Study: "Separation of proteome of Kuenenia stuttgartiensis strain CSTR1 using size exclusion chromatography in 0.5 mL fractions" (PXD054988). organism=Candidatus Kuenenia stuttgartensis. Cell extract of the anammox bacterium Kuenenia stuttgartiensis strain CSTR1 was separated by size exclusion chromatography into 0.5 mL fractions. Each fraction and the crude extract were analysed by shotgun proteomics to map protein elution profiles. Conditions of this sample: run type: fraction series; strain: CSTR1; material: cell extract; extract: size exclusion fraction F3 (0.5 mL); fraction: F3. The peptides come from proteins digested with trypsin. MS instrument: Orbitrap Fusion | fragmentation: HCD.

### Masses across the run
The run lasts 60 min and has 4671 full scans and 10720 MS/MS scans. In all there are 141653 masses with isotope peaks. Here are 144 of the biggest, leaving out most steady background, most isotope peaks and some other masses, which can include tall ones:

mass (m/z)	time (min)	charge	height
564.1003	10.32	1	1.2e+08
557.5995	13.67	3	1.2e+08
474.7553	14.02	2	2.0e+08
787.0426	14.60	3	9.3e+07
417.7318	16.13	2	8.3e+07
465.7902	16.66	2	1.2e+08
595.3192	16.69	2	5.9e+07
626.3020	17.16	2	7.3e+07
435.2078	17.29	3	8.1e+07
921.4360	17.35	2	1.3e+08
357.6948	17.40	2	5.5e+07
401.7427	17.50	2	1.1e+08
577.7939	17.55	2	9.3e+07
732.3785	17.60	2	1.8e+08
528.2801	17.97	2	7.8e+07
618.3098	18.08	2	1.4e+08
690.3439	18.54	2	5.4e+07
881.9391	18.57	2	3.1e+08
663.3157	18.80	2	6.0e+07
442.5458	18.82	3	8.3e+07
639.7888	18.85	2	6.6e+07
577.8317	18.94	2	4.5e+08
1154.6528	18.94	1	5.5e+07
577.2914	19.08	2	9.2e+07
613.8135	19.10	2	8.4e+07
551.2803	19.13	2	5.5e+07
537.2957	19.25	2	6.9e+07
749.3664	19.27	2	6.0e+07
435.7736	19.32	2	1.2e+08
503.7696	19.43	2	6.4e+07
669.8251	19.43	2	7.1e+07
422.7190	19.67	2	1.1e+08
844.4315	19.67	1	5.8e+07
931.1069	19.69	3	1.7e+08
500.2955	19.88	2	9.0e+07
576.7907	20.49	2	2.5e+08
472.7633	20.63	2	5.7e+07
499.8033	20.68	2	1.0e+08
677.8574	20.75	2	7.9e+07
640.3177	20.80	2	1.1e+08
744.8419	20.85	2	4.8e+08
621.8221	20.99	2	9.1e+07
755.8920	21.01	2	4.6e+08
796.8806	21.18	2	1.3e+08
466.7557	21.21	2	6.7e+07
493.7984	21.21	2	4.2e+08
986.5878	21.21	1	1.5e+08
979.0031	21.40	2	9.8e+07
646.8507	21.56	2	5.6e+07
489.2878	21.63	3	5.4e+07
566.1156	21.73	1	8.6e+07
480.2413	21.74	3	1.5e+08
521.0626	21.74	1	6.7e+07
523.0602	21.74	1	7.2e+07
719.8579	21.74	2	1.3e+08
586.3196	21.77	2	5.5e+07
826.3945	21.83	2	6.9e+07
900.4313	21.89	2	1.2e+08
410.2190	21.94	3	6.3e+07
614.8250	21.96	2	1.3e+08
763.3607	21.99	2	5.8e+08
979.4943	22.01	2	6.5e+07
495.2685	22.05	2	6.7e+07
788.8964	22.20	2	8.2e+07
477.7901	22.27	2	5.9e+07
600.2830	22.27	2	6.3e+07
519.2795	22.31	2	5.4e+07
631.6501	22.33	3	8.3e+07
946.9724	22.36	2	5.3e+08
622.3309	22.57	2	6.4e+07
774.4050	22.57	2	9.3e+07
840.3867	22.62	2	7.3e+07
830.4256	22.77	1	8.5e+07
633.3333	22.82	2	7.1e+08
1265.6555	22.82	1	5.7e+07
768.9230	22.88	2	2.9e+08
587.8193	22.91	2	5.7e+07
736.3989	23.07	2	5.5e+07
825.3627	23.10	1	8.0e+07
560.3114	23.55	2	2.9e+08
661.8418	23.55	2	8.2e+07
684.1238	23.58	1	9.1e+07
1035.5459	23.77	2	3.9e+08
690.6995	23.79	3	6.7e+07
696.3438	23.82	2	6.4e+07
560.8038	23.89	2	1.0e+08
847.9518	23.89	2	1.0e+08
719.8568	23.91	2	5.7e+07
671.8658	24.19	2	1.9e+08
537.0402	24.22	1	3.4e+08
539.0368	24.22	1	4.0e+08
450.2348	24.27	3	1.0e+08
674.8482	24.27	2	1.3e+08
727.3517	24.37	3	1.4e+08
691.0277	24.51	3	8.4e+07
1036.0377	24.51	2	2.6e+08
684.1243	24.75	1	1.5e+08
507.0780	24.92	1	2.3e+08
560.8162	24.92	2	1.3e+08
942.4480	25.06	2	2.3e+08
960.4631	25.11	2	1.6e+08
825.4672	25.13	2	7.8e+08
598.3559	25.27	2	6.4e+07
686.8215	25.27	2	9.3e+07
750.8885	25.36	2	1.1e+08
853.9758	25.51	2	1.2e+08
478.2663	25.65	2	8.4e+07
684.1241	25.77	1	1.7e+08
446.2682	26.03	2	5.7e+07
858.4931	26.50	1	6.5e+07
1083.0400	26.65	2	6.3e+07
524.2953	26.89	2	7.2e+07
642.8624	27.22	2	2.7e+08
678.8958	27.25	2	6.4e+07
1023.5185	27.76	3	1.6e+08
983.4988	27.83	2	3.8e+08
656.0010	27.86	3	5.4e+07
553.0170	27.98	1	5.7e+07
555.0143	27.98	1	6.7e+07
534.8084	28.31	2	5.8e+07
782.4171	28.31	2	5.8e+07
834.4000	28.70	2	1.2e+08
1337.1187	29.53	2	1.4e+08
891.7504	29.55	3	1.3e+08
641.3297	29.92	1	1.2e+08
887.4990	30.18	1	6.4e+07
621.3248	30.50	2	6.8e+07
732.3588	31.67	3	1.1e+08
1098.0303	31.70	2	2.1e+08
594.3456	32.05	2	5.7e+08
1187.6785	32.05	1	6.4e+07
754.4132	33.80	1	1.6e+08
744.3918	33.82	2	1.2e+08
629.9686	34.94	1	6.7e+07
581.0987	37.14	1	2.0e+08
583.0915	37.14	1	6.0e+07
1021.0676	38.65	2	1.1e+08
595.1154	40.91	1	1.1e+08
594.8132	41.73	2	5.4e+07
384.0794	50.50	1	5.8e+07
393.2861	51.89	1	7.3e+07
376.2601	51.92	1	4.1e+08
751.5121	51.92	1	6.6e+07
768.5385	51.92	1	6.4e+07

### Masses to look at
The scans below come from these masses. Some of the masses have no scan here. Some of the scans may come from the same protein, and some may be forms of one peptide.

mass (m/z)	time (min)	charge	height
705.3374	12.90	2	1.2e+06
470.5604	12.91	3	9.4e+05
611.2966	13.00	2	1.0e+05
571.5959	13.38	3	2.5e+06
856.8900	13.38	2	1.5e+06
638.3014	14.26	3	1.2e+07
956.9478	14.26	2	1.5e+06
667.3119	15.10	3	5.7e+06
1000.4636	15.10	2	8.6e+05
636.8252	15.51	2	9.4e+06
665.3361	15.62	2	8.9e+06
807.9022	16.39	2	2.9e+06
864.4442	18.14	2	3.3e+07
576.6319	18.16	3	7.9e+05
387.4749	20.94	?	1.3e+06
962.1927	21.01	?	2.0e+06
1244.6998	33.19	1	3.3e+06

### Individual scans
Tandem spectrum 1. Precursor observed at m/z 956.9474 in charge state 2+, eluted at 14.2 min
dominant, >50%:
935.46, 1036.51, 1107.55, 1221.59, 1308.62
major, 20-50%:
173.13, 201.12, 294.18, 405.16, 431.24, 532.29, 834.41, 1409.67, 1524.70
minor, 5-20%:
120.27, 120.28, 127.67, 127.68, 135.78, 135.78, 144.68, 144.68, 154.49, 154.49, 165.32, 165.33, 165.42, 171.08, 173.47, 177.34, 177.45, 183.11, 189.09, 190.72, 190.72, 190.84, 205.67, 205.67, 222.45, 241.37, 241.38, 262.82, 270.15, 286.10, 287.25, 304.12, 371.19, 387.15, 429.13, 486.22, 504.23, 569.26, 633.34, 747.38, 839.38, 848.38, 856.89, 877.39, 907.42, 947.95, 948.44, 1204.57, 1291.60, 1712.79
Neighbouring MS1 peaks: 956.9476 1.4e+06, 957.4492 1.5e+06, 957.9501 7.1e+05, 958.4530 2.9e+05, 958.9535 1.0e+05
ID: VTSTDTSNATTSNTTHFK (99%)
From: S-layer protein (KsCSTR_09970, A0A6G7GLF5, Kuenenia stuttgartiensis)
Fragment annotation: 171.08 internal-TS-H2O; 173.13 a2; 183.11 b2-H2O; 189.09 internal-TS; 201.12 b2; 270.15 b3-H2O; 286.10 internal-STD-H2O; 294.18 y2; 304.12 internal-STD; 371.19 b4-H2O; 405.16 internal-TSTD; 431.24 y3; 486.22 b5-H2O; 504.23 b5; 532.29 y4; 633.34 y5; 747.38 y6; 834.41 y7; 848.38 y16-NH3++; 856.89 y16++; 877.39 b9; 907.42 y17++; 935.46 y8; 947.95 precursor-H2O++; 948.44 precursor-NH3++; 1036.51 y9; 1107.55 y10; 1204.57 y11-NH3; 1221.59 y11; 1291.60 y12-NH3; 1308.62 y12; 1409.67 y13; 1524.70 y14; 1712.79 y16

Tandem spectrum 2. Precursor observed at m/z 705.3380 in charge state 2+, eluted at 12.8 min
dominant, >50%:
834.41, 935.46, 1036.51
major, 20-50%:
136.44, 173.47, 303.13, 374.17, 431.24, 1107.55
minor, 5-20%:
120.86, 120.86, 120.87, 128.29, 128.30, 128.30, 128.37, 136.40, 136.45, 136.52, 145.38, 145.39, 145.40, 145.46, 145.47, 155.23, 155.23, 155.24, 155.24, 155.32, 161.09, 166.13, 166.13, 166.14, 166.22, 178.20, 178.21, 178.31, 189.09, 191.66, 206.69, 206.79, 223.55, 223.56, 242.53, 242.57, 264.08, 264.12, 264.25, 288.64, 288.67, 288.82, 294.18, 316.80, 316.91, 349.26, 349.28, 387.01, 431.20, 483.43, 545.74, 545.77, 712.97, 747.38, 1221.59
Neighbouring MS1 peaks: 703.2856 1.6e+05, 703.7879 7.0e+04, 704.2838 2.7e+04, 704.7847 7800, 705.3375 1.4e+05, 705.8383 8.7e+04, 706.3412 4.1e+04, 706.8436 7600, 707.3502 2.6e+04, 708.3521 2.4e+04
Compared with scan 1, this peptide measures about 503.22 Da lighter. Shared peaks include that scan's y2, y3, y6, y7, y8, y9, y10 and y11. Moved by the same mass: scan 1's b9 to 374.17 (b4 here).
ID: TSNATTSNTTHFK (99%)
From: S-layer protein (KsCSTR_09970, A0A6G7GLF5, Kuenenia stuttgartiensis)
Fragment annotation: 161.09 a2; 189.09 b2; 294.18 y2; 303.13 b3; 374.17 b4; 431.24 y3; 747.38 y6; 834.41 y7; 935.46 y8; 1036.51 y9; 1107.55 y10; 1221.59 y11

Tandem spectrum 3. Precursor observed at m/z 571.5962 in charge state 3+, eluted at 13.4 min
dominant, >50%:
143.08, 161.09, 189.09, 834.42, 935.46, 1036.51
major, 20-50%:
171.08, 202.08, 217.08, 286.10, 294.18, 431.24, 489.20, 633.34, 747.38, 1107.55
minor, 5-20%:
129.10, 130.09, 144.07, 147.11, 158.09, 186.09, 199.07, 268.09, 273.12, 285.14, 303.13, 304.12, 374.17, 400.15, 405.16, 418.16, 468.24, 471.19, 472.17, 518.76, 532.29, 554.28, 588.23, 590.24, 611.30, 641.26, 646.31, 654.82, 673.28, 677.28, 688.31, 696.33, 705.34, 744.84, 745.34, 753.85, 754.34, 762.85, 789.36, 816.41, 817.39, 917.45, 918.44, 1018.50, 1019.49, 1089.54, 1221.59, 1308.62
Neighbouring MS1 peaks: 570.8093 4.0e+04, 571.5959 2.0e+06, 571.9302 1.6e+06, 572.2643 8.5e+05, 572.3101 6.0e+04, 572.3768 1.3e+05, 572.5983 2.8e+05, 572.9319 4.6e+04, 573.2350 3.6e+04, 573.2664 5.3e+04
Relative to scan 1, the neutral mass is about 200.11 Da lighter. Shared peaks include that scan's y5, y6, y7, y8, y9, y10, y11 and y12. Moved by the same mass: scan 1's b5 to 304.12 (b3 here), b9 to 677.28 (b7 here).
ID: STDTSNATTSNTTHFK (99%)
From: S-layer protein (KsCSTR_09970, A0A6G7GLF5, Kuenenia stuttgartiensis)
Fragment annotation: 129.10 y1-H2O; 130.09 y1-NH3; 147.11 y1; 158.09 internal-NA-CO; 161.09 a2; 171.08 b2-H2O; 186.09 internal-NA; 189.09 b2; 199.07 internal-TD-H2O; 202.08 internal-SN; 217.08 internal-TD; 273.12 internal-SNA; 285.14 internal-HF; 286.10 b3-H2O; 294.18 y2; 303.13 internal-TSN; 304.12 b3; 374.17 internal-TSNA; 405.16 b4; 418.16 internal-DTSN; 431.24 y3; 468.24 y8++; 518.76 y9++; 532.29 y4; 554.28 y10++; 588.23 b6-H2O; 611.30 y11++; 633.34 y5; 646.31 y12-NH3++; 654.82 y12++; 677.28 b7; 696.33 y13-H2O++; 705.34 y13++; 747.38 y6; 753.85 y14-H2O++; 754.34 y14-NH3++; 762.85 y14++; 816.41 y7-H2O; 817.39 y7-NH3; 834.42 y7; 917.45 y8-H2O; 918.44 y8-NH3; 935.46 y8; 1018.50 y9-H2O; 1019.49 y9-NH3; 1036.51 y9; 1089.54 y10-H2O; 1107.55 y10; 1221.59 y11; 1308.62 y12

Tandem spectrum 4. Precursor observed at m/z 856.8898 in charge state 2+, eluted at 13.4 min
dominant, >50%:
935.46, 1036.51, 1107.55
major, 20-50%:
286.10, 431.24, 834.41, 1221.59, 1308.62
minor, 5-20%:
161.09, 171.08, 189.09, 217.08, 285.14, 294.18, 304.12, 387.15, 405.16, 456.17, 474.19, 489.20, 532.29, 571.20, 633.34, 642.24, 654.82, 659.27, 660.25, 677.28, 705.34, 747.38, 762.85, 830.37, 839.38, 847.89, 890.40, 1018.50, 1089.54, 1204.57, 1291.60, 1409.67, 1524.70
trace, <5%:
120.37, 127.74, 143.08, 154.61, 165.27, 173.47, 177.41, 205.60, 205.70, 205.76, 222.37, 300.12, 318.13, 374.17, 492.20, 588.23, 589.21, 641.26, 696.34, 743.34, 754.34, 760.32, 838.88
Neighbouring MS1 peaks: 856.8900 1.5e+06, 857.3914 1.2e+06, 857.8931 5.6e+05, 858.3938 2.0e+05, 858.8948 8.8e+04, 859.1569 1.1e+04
The same neutral mass as scan 3, at another charge and at about the same time. The peaks in common include scan 3's y8, y9, y10, y11, y12, y12++, y13++ and y14++.
ID: STDTSNATTSNTTHFK (99%)
From: S-layer protein (KsCSTR_09970, A0A6G7GLF5, Kuenenia stuttgartiensis)
Fragment annotation: 161.09 a2; 171.08 b2-H2O; 189.09 b2; 217.08 internal-TD; 285.14 internal-HF; 286.10 b3-H2O; 294.18 y2; 300.12 internal-TDT-H2O; 304.12 b3; 318.13 internal-TDT; 374.17 internal-TSNA; 387.15 b4-H2O; 405.16 b4; 431.24 y3; 474.19 b5-H2O; 492.20 b5; 532.29 y4; 588.23 b6-H2O; 589.21 b6-NH3; 633.34 y5; 654.82 y12++; 659.27 b7-H2O; 660.25 b7-NH3; 677.28 b7; 696.34 y13-H2O++; 705.34 y13++; 747.38 y6; 754.34 y14-NH3++; 760.32 b8-H2O; 762.85 y14++; 834.41 y7; 847.89 precursor-H2O++; 935.46 y8; 1018.50 y9-H2O; 1036.51 y9; 1089.54 y10-H2O; 1107.55 y10; 1204.57 y11-NH3; 1221.59 y11; 1291.60 y12-NH3; 1308.62 y12; 1409.67 y13; 1524.70 y14

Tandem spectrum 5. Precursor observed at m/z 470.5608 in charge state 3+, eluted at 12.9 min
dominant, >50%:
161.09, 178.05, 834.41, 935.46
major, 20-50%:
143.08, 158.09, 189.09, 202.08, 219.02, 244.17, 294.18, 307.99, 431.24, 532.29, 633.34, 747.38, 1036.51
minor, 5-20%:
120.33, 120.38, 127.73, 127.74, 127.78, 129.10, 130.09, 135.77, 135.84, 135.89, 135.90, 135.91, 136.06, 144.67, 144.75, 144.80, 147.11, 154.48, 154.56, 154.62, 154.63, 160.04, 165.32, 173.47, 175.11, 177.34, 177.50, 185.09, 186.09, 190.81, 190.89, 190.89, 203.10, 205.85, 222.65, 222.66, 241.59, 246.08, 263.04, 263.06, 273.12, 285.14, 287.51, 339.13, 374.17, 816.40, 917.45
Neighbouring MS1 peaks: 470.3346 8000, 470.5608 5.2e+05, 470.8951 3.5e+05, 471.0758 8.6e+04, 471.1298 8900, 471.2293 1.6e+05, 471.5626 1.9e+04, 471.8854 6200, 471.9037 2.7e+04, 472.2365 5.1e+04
The same neutral mass as scan 2, in a different charge state and at about the same time. Recurring here: that scan's b2, b4, y2, y3, y6, y7, y8 and y9.
ID: TSNATTSNTTHFK (99%)
From: S-layer protein (KsCSTR_09970, A0A6G7GLF5, Kuenenia stuttgartiensis)
Fragment annotation: 129.10 y1-H2O; 130.09 y1-NH3; 147.11 y1; 158.09 internal-NA-CO; 161.09 a2; 175.11 internal-TT-CO; 185.09 internal-TT-H2O; 186.09 internal-NA; 189.09 b2; 202.08 internal-SN; 203.10 internal-TT; 273.12 internal-SNA; 285.14 internal-HF; 294.18 y2; 374.17 b4; 431.24 y3; 532.29 y4; 633.34 y5; 747.38 y6; 816.40 y7-H2O; 834.41 y7; 917.45 y8-H2O; 935.46 y8; 1036.51 y9

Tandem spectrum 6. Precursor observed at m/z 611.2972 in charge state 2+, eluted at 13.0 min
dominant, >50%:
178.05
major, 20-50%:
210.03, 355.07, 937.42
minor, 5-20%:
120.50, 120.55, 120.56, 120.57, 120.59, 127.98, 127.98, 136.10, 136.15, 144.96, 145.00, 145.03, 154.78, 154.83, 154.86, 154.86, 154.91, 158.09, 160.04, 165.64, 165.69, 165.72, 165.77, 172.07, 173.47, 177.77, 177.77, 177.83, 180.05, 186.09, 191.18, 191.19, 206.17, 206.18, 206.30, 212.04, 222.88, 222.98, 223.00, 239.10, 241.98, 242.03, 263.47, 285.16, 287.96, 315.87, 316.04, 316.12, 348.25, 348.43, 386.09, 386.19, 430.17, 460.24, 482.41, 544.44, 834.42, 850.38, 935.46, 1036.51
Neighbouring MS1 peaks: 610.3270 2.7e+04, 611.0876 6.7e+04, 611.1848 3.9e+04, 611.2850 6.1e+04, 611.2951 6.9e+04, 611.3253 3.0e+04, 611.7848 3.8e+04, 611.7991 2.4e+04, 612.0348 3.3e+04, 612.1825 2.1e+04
Relative to scan 5, the neutral mass is about 188.08 Da lighter. Shared peaks include that scan's y7, y8 and y9. Moved by the same mass: scan 5's b4 to 186.09 (b2 here).
ID: NATTSNTTHFK (60%); else other (40%)
From: S-layer protein (KsCSTR_09970, A0A6G7GLF5, Kuenenia stuttgartiensis), if the peptide is right
Fragment annotation: 158.09 a2; 186.09 b2; 834.42 y7; 935.46 y8; 1036.51 y9

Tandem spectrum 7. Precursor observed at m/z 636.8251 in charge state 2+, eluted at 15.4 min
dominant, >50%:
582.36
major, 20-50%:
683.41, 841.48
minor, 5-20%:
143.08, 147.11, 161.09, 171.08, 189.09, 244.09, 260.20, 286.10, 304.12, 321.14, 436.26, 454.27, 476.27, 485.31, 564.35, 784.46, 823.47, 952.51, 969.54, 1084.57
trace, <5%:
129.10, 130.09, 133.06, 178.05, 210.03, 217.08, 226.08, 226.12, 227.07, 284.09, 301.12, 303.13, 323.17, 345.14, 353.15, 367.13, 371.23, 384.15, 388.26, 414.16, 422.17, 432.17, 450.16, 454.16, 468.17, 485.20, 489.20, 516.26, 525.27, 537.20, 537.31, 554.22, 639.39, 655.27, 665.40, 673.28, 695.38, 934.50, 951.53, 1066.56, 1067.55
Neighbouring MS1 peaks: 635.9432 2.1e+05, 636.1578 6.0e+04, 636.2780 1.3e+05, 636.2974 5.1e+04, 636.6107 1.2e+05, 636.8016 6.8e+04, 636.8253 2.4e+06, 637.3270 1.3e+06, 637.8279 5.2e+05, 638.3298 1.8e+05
ID: STDQGTTPPQLK (99%)
From: S-layer protein (KsCSTR_09970, A0A6G7GLF5, Kuenenia stuttgartiensis)
Fragment annotation: 129.10 y1-H2O; 130.09 y1-NH3; 147.11 y1; 161.09 a2; 171.08 b2-H2O; 189.09 b2; 217.08 internal-TD; 226.12 internal-PQ; 244.09 internal-DQ; 260.20 y2; 286.10 b3-H2O; 301.12 internal-DQG; 304.12 b3; 323.17 internal-PPQ; 345.14 internal-TDQ; 371.23 y3-NH3; 388.26 y3; 414.16 b4-H2O; 432.17 b4; 436.26 internal-PPQL; 476.27 y9-H2O++; 485.31 y4; 489.20 b5; 582.36 y5; 665.40 y6-H2O; 673.28 b7-H2O; 683.41 y6; 784.46 y7; 823.47 y8-H2O; 841.48 y8; 951.53 y9-H2O; 952.51 y9-NH3; 969.54 y9; 1066.56 y10-H2O; 1067.55 y10-NH3; 1084.57 y10

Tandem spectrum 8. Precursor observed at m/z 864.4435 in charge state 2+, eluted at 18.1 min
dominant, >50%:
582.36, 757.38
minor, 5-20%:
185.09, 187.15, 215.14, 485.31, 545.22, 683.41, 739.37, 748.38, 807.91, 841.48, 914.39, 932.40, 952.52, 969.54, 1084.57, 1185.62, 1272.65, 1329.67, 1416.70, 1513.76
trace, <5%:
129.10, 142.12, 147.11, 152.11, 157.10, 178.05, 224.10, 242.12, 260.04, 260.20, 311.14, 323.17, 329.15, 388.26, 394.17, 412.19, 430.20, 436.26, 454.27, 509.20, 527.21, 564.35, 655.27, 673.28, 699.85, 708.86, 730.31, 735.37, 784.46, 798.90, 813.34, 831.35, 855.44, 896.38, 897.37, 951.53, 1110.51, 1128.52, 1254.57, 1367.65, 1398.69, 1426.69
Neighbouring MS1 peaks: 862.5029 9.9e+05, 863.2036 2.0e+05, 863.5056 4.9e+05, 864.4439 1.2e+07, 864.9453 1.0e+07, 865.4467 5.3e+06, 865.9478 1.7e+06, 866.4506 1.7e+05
Compared with scan 7, the neutral mass is about 455.24 Da heavier. Recurring here: that scan's y3, y4, y5, y6, y7, y8, y9 and y10.
ID: LTPSGSTDQGTTPPQLK (99%)
From: S-layer protein (KsCSTR_09970, A0A6G7GLF5, Kuenenia stuttgartiensis)
Fragment annotation: 129.10 y1-H2O; 147.11 y1; 157.10 internal-PS-CO; 185.09 internal-PS; 187.15 a2; 215.14 b2; 224.10 internal-PSG-H2O; 242.12 internal-PSG; 260.20 y2; 323.17 internal-PPQ; 329.15 internal-PSGS; 388.26 y3; 430.20 internal-PSGST; 436.26 internal-PPQL; 485.31 y4; 545.22 internal-PSGSTD; 582.36 y5; 683.41 y6; 699.85 y14-H2O++; 708.86 y14++; 748.38 y15-H2O++; 757.38 y15++; 784.46 y7; 798.90 y16-H2O++; 807.91 y16++; 841.48 y8; 855.44 precursor-H2O++; 951.53 y9-H2O; 952.52 y9-NH3; 969.54 y9; 1084.57 y10; 1128.52 b12-H2O; 1185.62 y11; 1272.65 y12; 1329.67 y13; 1398.69 y14-H2O; 1416.70 y14; 1513.76 y15

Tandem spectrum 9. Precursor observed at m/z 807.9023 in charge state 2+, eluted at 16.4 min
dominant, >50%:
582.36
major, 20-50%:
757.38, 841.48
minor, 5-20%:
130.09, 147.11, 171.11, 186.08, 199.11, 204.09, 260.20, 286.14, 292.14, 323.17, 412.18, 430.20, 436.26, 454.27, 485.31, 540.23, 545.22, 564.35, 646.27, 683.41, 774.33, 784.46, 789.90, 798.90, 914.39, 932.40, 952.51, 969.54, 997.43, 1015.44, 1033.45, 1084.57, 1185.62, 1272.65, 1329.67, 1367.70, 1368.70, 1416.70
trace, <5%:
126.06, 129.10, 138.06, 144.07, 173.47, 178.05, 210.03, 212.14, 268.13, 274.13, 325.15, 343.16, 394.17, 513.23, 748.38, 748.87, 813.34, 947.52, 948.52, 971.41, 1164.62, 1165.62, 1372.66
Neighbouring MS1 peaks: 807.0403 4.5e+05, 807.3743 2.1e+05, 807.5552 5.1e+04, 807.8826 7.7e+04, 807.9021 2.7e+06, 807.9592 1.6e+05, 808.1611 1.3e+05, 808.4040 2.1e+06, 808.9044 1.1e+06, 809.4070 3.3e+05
Against scan 8, this peptide measures about 113.08 Da lighter. The peaks in common include that scan's y8, y9, y10, y11, y12, y13, y14 and y15++.
ID: TPSGSTDQGTTPPQLK (99%)
From: S-layer protein (KsCSTR_09970, A0A6G7GLF5, Kuenenia stuttgartiensis)
Fragment annotation: 129.10 y1-H2O; 130.09 y1-NH3; 147.11 y1; 171.11 a2; 199.11 b2; 260.20 y2; 268.13 b3-H2O; 286.14 b3; 323.17 internal-PPQ; 325.15 b4-H2O; 343.16 b4; 412.18 b5-H2O; 430.20 b5; 436.26 internal-PPQL; 485.31 y4; 513.23 b6-H2O; 545.22 internal-PSGSTD; 582.36 y5; 646.27 b7; 683.41 y6; 748.38 y15-H2O++; 748.87 y15-NH3++; 757.38 y15++; 774.33 b8; 784.46 y7; 798.90 precursor-H2O++; 813.34 b9-H2O; 841.48 y8; 914.39 b10-H2O; 932.40 b10; 952.51 y9-NH3; 969.54 y9; 1015.44 b11-H2O; 1033.45 b11; 1084.57 y10; 1185.62 y11; 1272.65 y12; 1329.67 y13; 1416.70 y14

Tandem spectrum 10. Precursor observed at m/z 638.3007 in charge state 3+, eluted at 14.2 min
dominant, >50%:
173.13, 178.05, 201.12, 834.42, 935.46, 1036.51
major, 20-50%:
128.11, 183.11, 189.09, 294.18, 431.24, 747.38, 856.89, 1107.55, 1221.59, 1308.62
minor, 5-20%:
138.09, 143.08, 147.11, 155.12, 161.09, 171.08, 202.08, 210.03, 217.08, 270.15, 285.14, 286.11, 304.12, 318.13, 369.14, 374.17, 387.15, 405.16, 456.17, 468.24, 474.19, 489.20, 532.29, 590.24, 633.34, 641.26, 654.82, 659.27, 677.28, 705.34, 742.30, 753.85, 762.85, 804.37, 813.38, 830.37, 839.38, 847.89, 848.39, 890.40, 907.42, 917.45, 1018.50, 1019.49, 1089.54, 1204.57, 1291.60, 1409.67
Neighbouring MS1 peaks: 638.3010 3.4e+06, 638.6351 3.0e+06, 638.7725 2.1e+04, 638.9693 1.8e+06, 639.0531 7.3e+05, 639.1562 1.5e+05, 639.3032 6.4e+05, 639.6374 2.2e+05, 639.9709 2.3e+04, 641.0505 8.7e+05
The same neutral mass as scan 1, in a different charge state and at about the same time. The peaks in common include scan 1's y8, y9, y10, y11, y12, y13, y16++ and y17++.
ID: VTSTDTSNATTSNTTHFK (99%)
From: S-layer protein (KsCSTR_09970, A0A6G7GLF5, Kuenenia stuttgartiensis)
Fragment annotation: 147.11 y1; 161.09 internal-TS-CO; 171.08 internal-TS-H2O; 173.13 a2; 183.11 b2-H2O; 189.09 internal-TS; 201.12 b2; 202.08 internal-SN; 217.08 internal-TD; 270.15 b3-H2O; 285.14 internal-HF; 286.11 internal-STD-H2O; 294.18 y2; 304.12 internal-STD; 318.13 internal-TDT; 374.17 internal-TSNA; 405.16 internal-TSTD; 431.24 y3; 468.24 y8++; 532.29 y4; 633.34 y5; 654.82 y12++; 705.34 y13++; 747.38 y6; 753.85 y14-H2O++; 762.85 y14++; 804.37 y15-H2O++; 813.38 y15++; 834.42 y7; 847.89 y16-H2O++; 848.39 y16-NH3++; 856.89 y16++; 907.42 y17++; 917.45 y8-H2O; 935.46 y8; 1018.50 y9-H2O; 1019.49 y9-NH3; 1036.51 y9; 1089.54 y10-H2O; 1107.55 y10; 1204.57 y11-NH3; 1221.59 y11; 1291.60 y12-NH3; 1308.62 y12; 1409.67 y13

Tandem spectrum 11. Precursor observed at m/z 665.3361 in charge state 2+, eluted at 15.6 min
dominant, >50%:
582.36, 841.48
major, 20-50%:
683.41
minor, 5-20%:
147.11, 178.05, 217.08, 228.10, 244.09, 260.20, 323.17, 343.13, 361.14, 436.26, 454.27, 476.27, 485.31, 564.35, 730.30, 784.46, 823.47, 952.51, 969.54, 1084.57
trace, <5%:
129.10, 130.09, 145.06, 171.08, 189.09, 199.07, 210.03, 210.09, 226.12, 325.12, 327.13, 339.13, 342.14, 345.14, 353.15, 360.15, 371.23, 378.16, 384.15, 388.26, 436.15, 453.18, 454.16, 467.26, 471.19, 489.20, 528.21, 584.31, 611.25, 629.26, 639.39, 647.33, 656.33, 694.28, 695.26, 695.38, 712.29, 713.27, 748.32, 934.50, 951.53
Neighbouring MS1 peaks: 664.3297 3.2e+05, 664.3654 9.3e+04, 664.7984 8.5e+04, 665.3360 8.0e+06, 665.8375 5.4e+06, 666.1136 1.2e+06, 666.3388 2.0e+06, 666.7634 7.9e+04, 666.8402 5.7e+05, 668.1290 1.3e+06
Relative to scan 7, this peptide measures about 57.02 Da heavier. Recurring here: scan 7's y3, y4, y5, y6, y7, y8, y9 and y10. Moved by the same mass: that scan's b3 to 361.14 (b4 here), b4 to 489.20 (b5 here).
ID: GSTDQGTTPPQLK (99%)
From: S-layer protein (KsCSTR_09970, A0A6G7GLF5, Kuenenia stuttgartiensis)
Fragment annotation: 129.10 y1-H2O; 130.09 y1-NH3; 145.06 b2; 147.11 y1; 171.08 internal-ST-H2O; 189.09 internal-ST; 199.07 internal-TD-H2O; 217.08 internal-TD; 226.12 internal-PQ; 228.10 b3-H2O; 244.09 internal-DQ; 260.20 y2; 323.17 internal-PPQ; 327.13 internal-TDQ-H2O; 343.13 b4-H2O; 345.14 internal-TDQ; 361.14 b4; 371.23 y3-NH3; 388.26 y3; 436.26 internal-PPQL; 471.19 b5-H2O; 476.27 y9-H2O++; 485.31 y4; 489.20 b5; 528.21 b6-H2O; 582.36 y5; 584.31 y11-H2O++; 629.26 b7-H2O; 656.33 precursor-H2O++; 683.41 y6; 730.30 b8-H2O; 748.32 b8; 784.46 y7; 823.47 y8-H2O; 841.48 y8; 951.53 y9-H2O; 952.51 y9-NH3; 969.54 y9; 1084.57 y10

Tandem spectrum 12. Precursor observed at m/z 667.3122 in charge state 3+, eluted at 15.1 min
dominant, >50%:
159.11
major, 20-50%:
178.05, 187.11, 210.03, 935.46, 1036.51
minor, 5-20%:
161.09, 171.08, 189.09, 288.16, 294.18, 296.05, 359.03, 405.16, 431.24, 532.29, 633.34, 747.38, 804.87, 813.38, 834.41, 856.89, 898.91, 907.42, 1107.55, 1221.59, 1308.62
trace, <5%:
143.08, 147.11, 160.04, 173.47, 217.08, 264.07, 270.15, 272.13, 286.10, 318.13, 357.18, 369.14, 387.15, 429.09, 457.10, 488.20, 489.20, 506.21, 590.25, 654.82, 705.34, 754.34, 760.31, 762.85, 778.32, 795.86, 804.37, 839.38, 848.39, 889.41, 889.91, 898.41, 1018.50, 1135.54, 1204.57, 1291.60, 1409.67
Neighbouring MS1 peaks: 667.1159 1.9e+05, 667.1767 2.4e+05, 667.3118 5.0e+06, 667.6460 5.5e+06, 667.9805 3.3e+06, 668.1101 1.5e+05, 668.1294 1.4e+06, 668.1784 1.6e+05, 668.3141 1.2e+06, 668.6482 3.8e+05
Relative to scan 10, the neutral mass is about 87.03 Da heavier. The peaks in common include that scan's y12, y12++, y13, y13++, y14++, y15++, y16++ and y17++. Moved by the same mass: that scan's b2 to 288.16 (b3 here).
ID: SVTSTDTSNATTSNTTHFK (99%)
From: S-layer protein (KsCSTR_09970, A0A6G7GLF5, Kuenenia stuttgartiensis)
Fragment annotation: 147.11 y1; 159.11 a2; 161.09 internal-TS-CO; 171.08 internal-TS-H2O; 187.11 b2; 189.09 internal-TS; 217.08 internal-TD; 270.15 b3-H2O; 288.16 b3; 294.18 y2; 318.13 internal-TDT; 357.18 b4-H2O; 405.16 internal-TSTD; 431.24 y3; 532.29 y4; 633.34 y5; 654.82 y12++; 705.34 y13++; 747.38 y6; 754.34 y14-NH3++; 762.85 y14++; 804.37 y15-H2O++; 804.87 y15-NH3++; 813.38 y15++; 834.41 y7; 848.39 y16-NH3++; 856.89 y16++; 898.41 y17-H2O++; 898.91 y17-NH3++; 907.42 y17++; 935.46 y8; 1018.50 y9-H2O; 1036.51 y9; 1107.55 y10; 1204.57 y11-NH3; 1221.59 y11; 1291.60 y12-NH3; 1308.62 y12; 1409.67 y13

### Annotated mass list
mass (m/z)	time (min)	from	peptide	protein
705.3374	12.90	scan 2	TSNATTSNTTHFK	S-layer protein (A0A6G7GLF5)
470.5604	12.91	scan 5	TSNATTSNTTHFK	S-layer protein (A0A6G7GLF5)
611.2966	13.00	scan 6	NATTSNTTHFK (uncertain)	S-layer protein (A0A6G7GLF5), if the peptide is right
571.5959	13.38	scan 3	STDTSNATTSNTTHFK	S-layer protein (A0A6G7GLF5)
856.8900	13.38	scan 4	STDTSNATTSNTTHFK	S-layer protein (A0A6G7GLF5)
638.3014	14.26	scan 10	VTSTDTSNATTSNTTHFK	S-layer protein (A0A6G7GLF5)
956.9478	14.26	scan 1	VTSTDTSNATTSNTTHFK	S-layer protein (A0A6G7GLF5)
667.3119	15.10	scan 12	SVTSTDTSNATTSNTTHFK	S-layer protein (A0A6G7GLF5)
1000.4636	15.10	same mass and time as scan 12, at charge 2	SVTSTDTSNATTSNTTHFK	S-layer protein (A0A6G7GLF5)
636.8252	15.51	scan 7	STDQGTTPPQLK	S-layer protein (A0A6G7GLF5)
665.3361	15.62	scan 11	GSTDQGTTPPQLK	S-layer protein (A0A6G7GLF5)
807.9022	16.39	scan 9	TPSGSTDQGTTPPQLK	S-layer protein (A0A6G7GLF5)
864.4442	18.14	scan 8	LTPSGSTDQGTTPPQLK	S-layer protein (A0A6G7GLF5)
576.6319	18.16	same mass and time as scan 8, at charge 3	LTPSGSTDQGTTPPQLK	S-layer protein (A0A6G7GLF5)
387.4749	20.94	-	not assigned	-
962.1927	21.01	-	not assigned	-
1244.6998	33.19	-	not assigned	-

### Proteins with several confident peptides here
- Scans 1, 2, 3, 4, 5, 7, 8, 9, 10, 11 and 12: 8 peptides of S-layer protein (KsCSTR_09970, A0A6G7GLF5, Kuenenia stuttgartiensis). These scans cover residues 940-958 and 975-991 of its 1563 residues. Scan 6 may belong here too.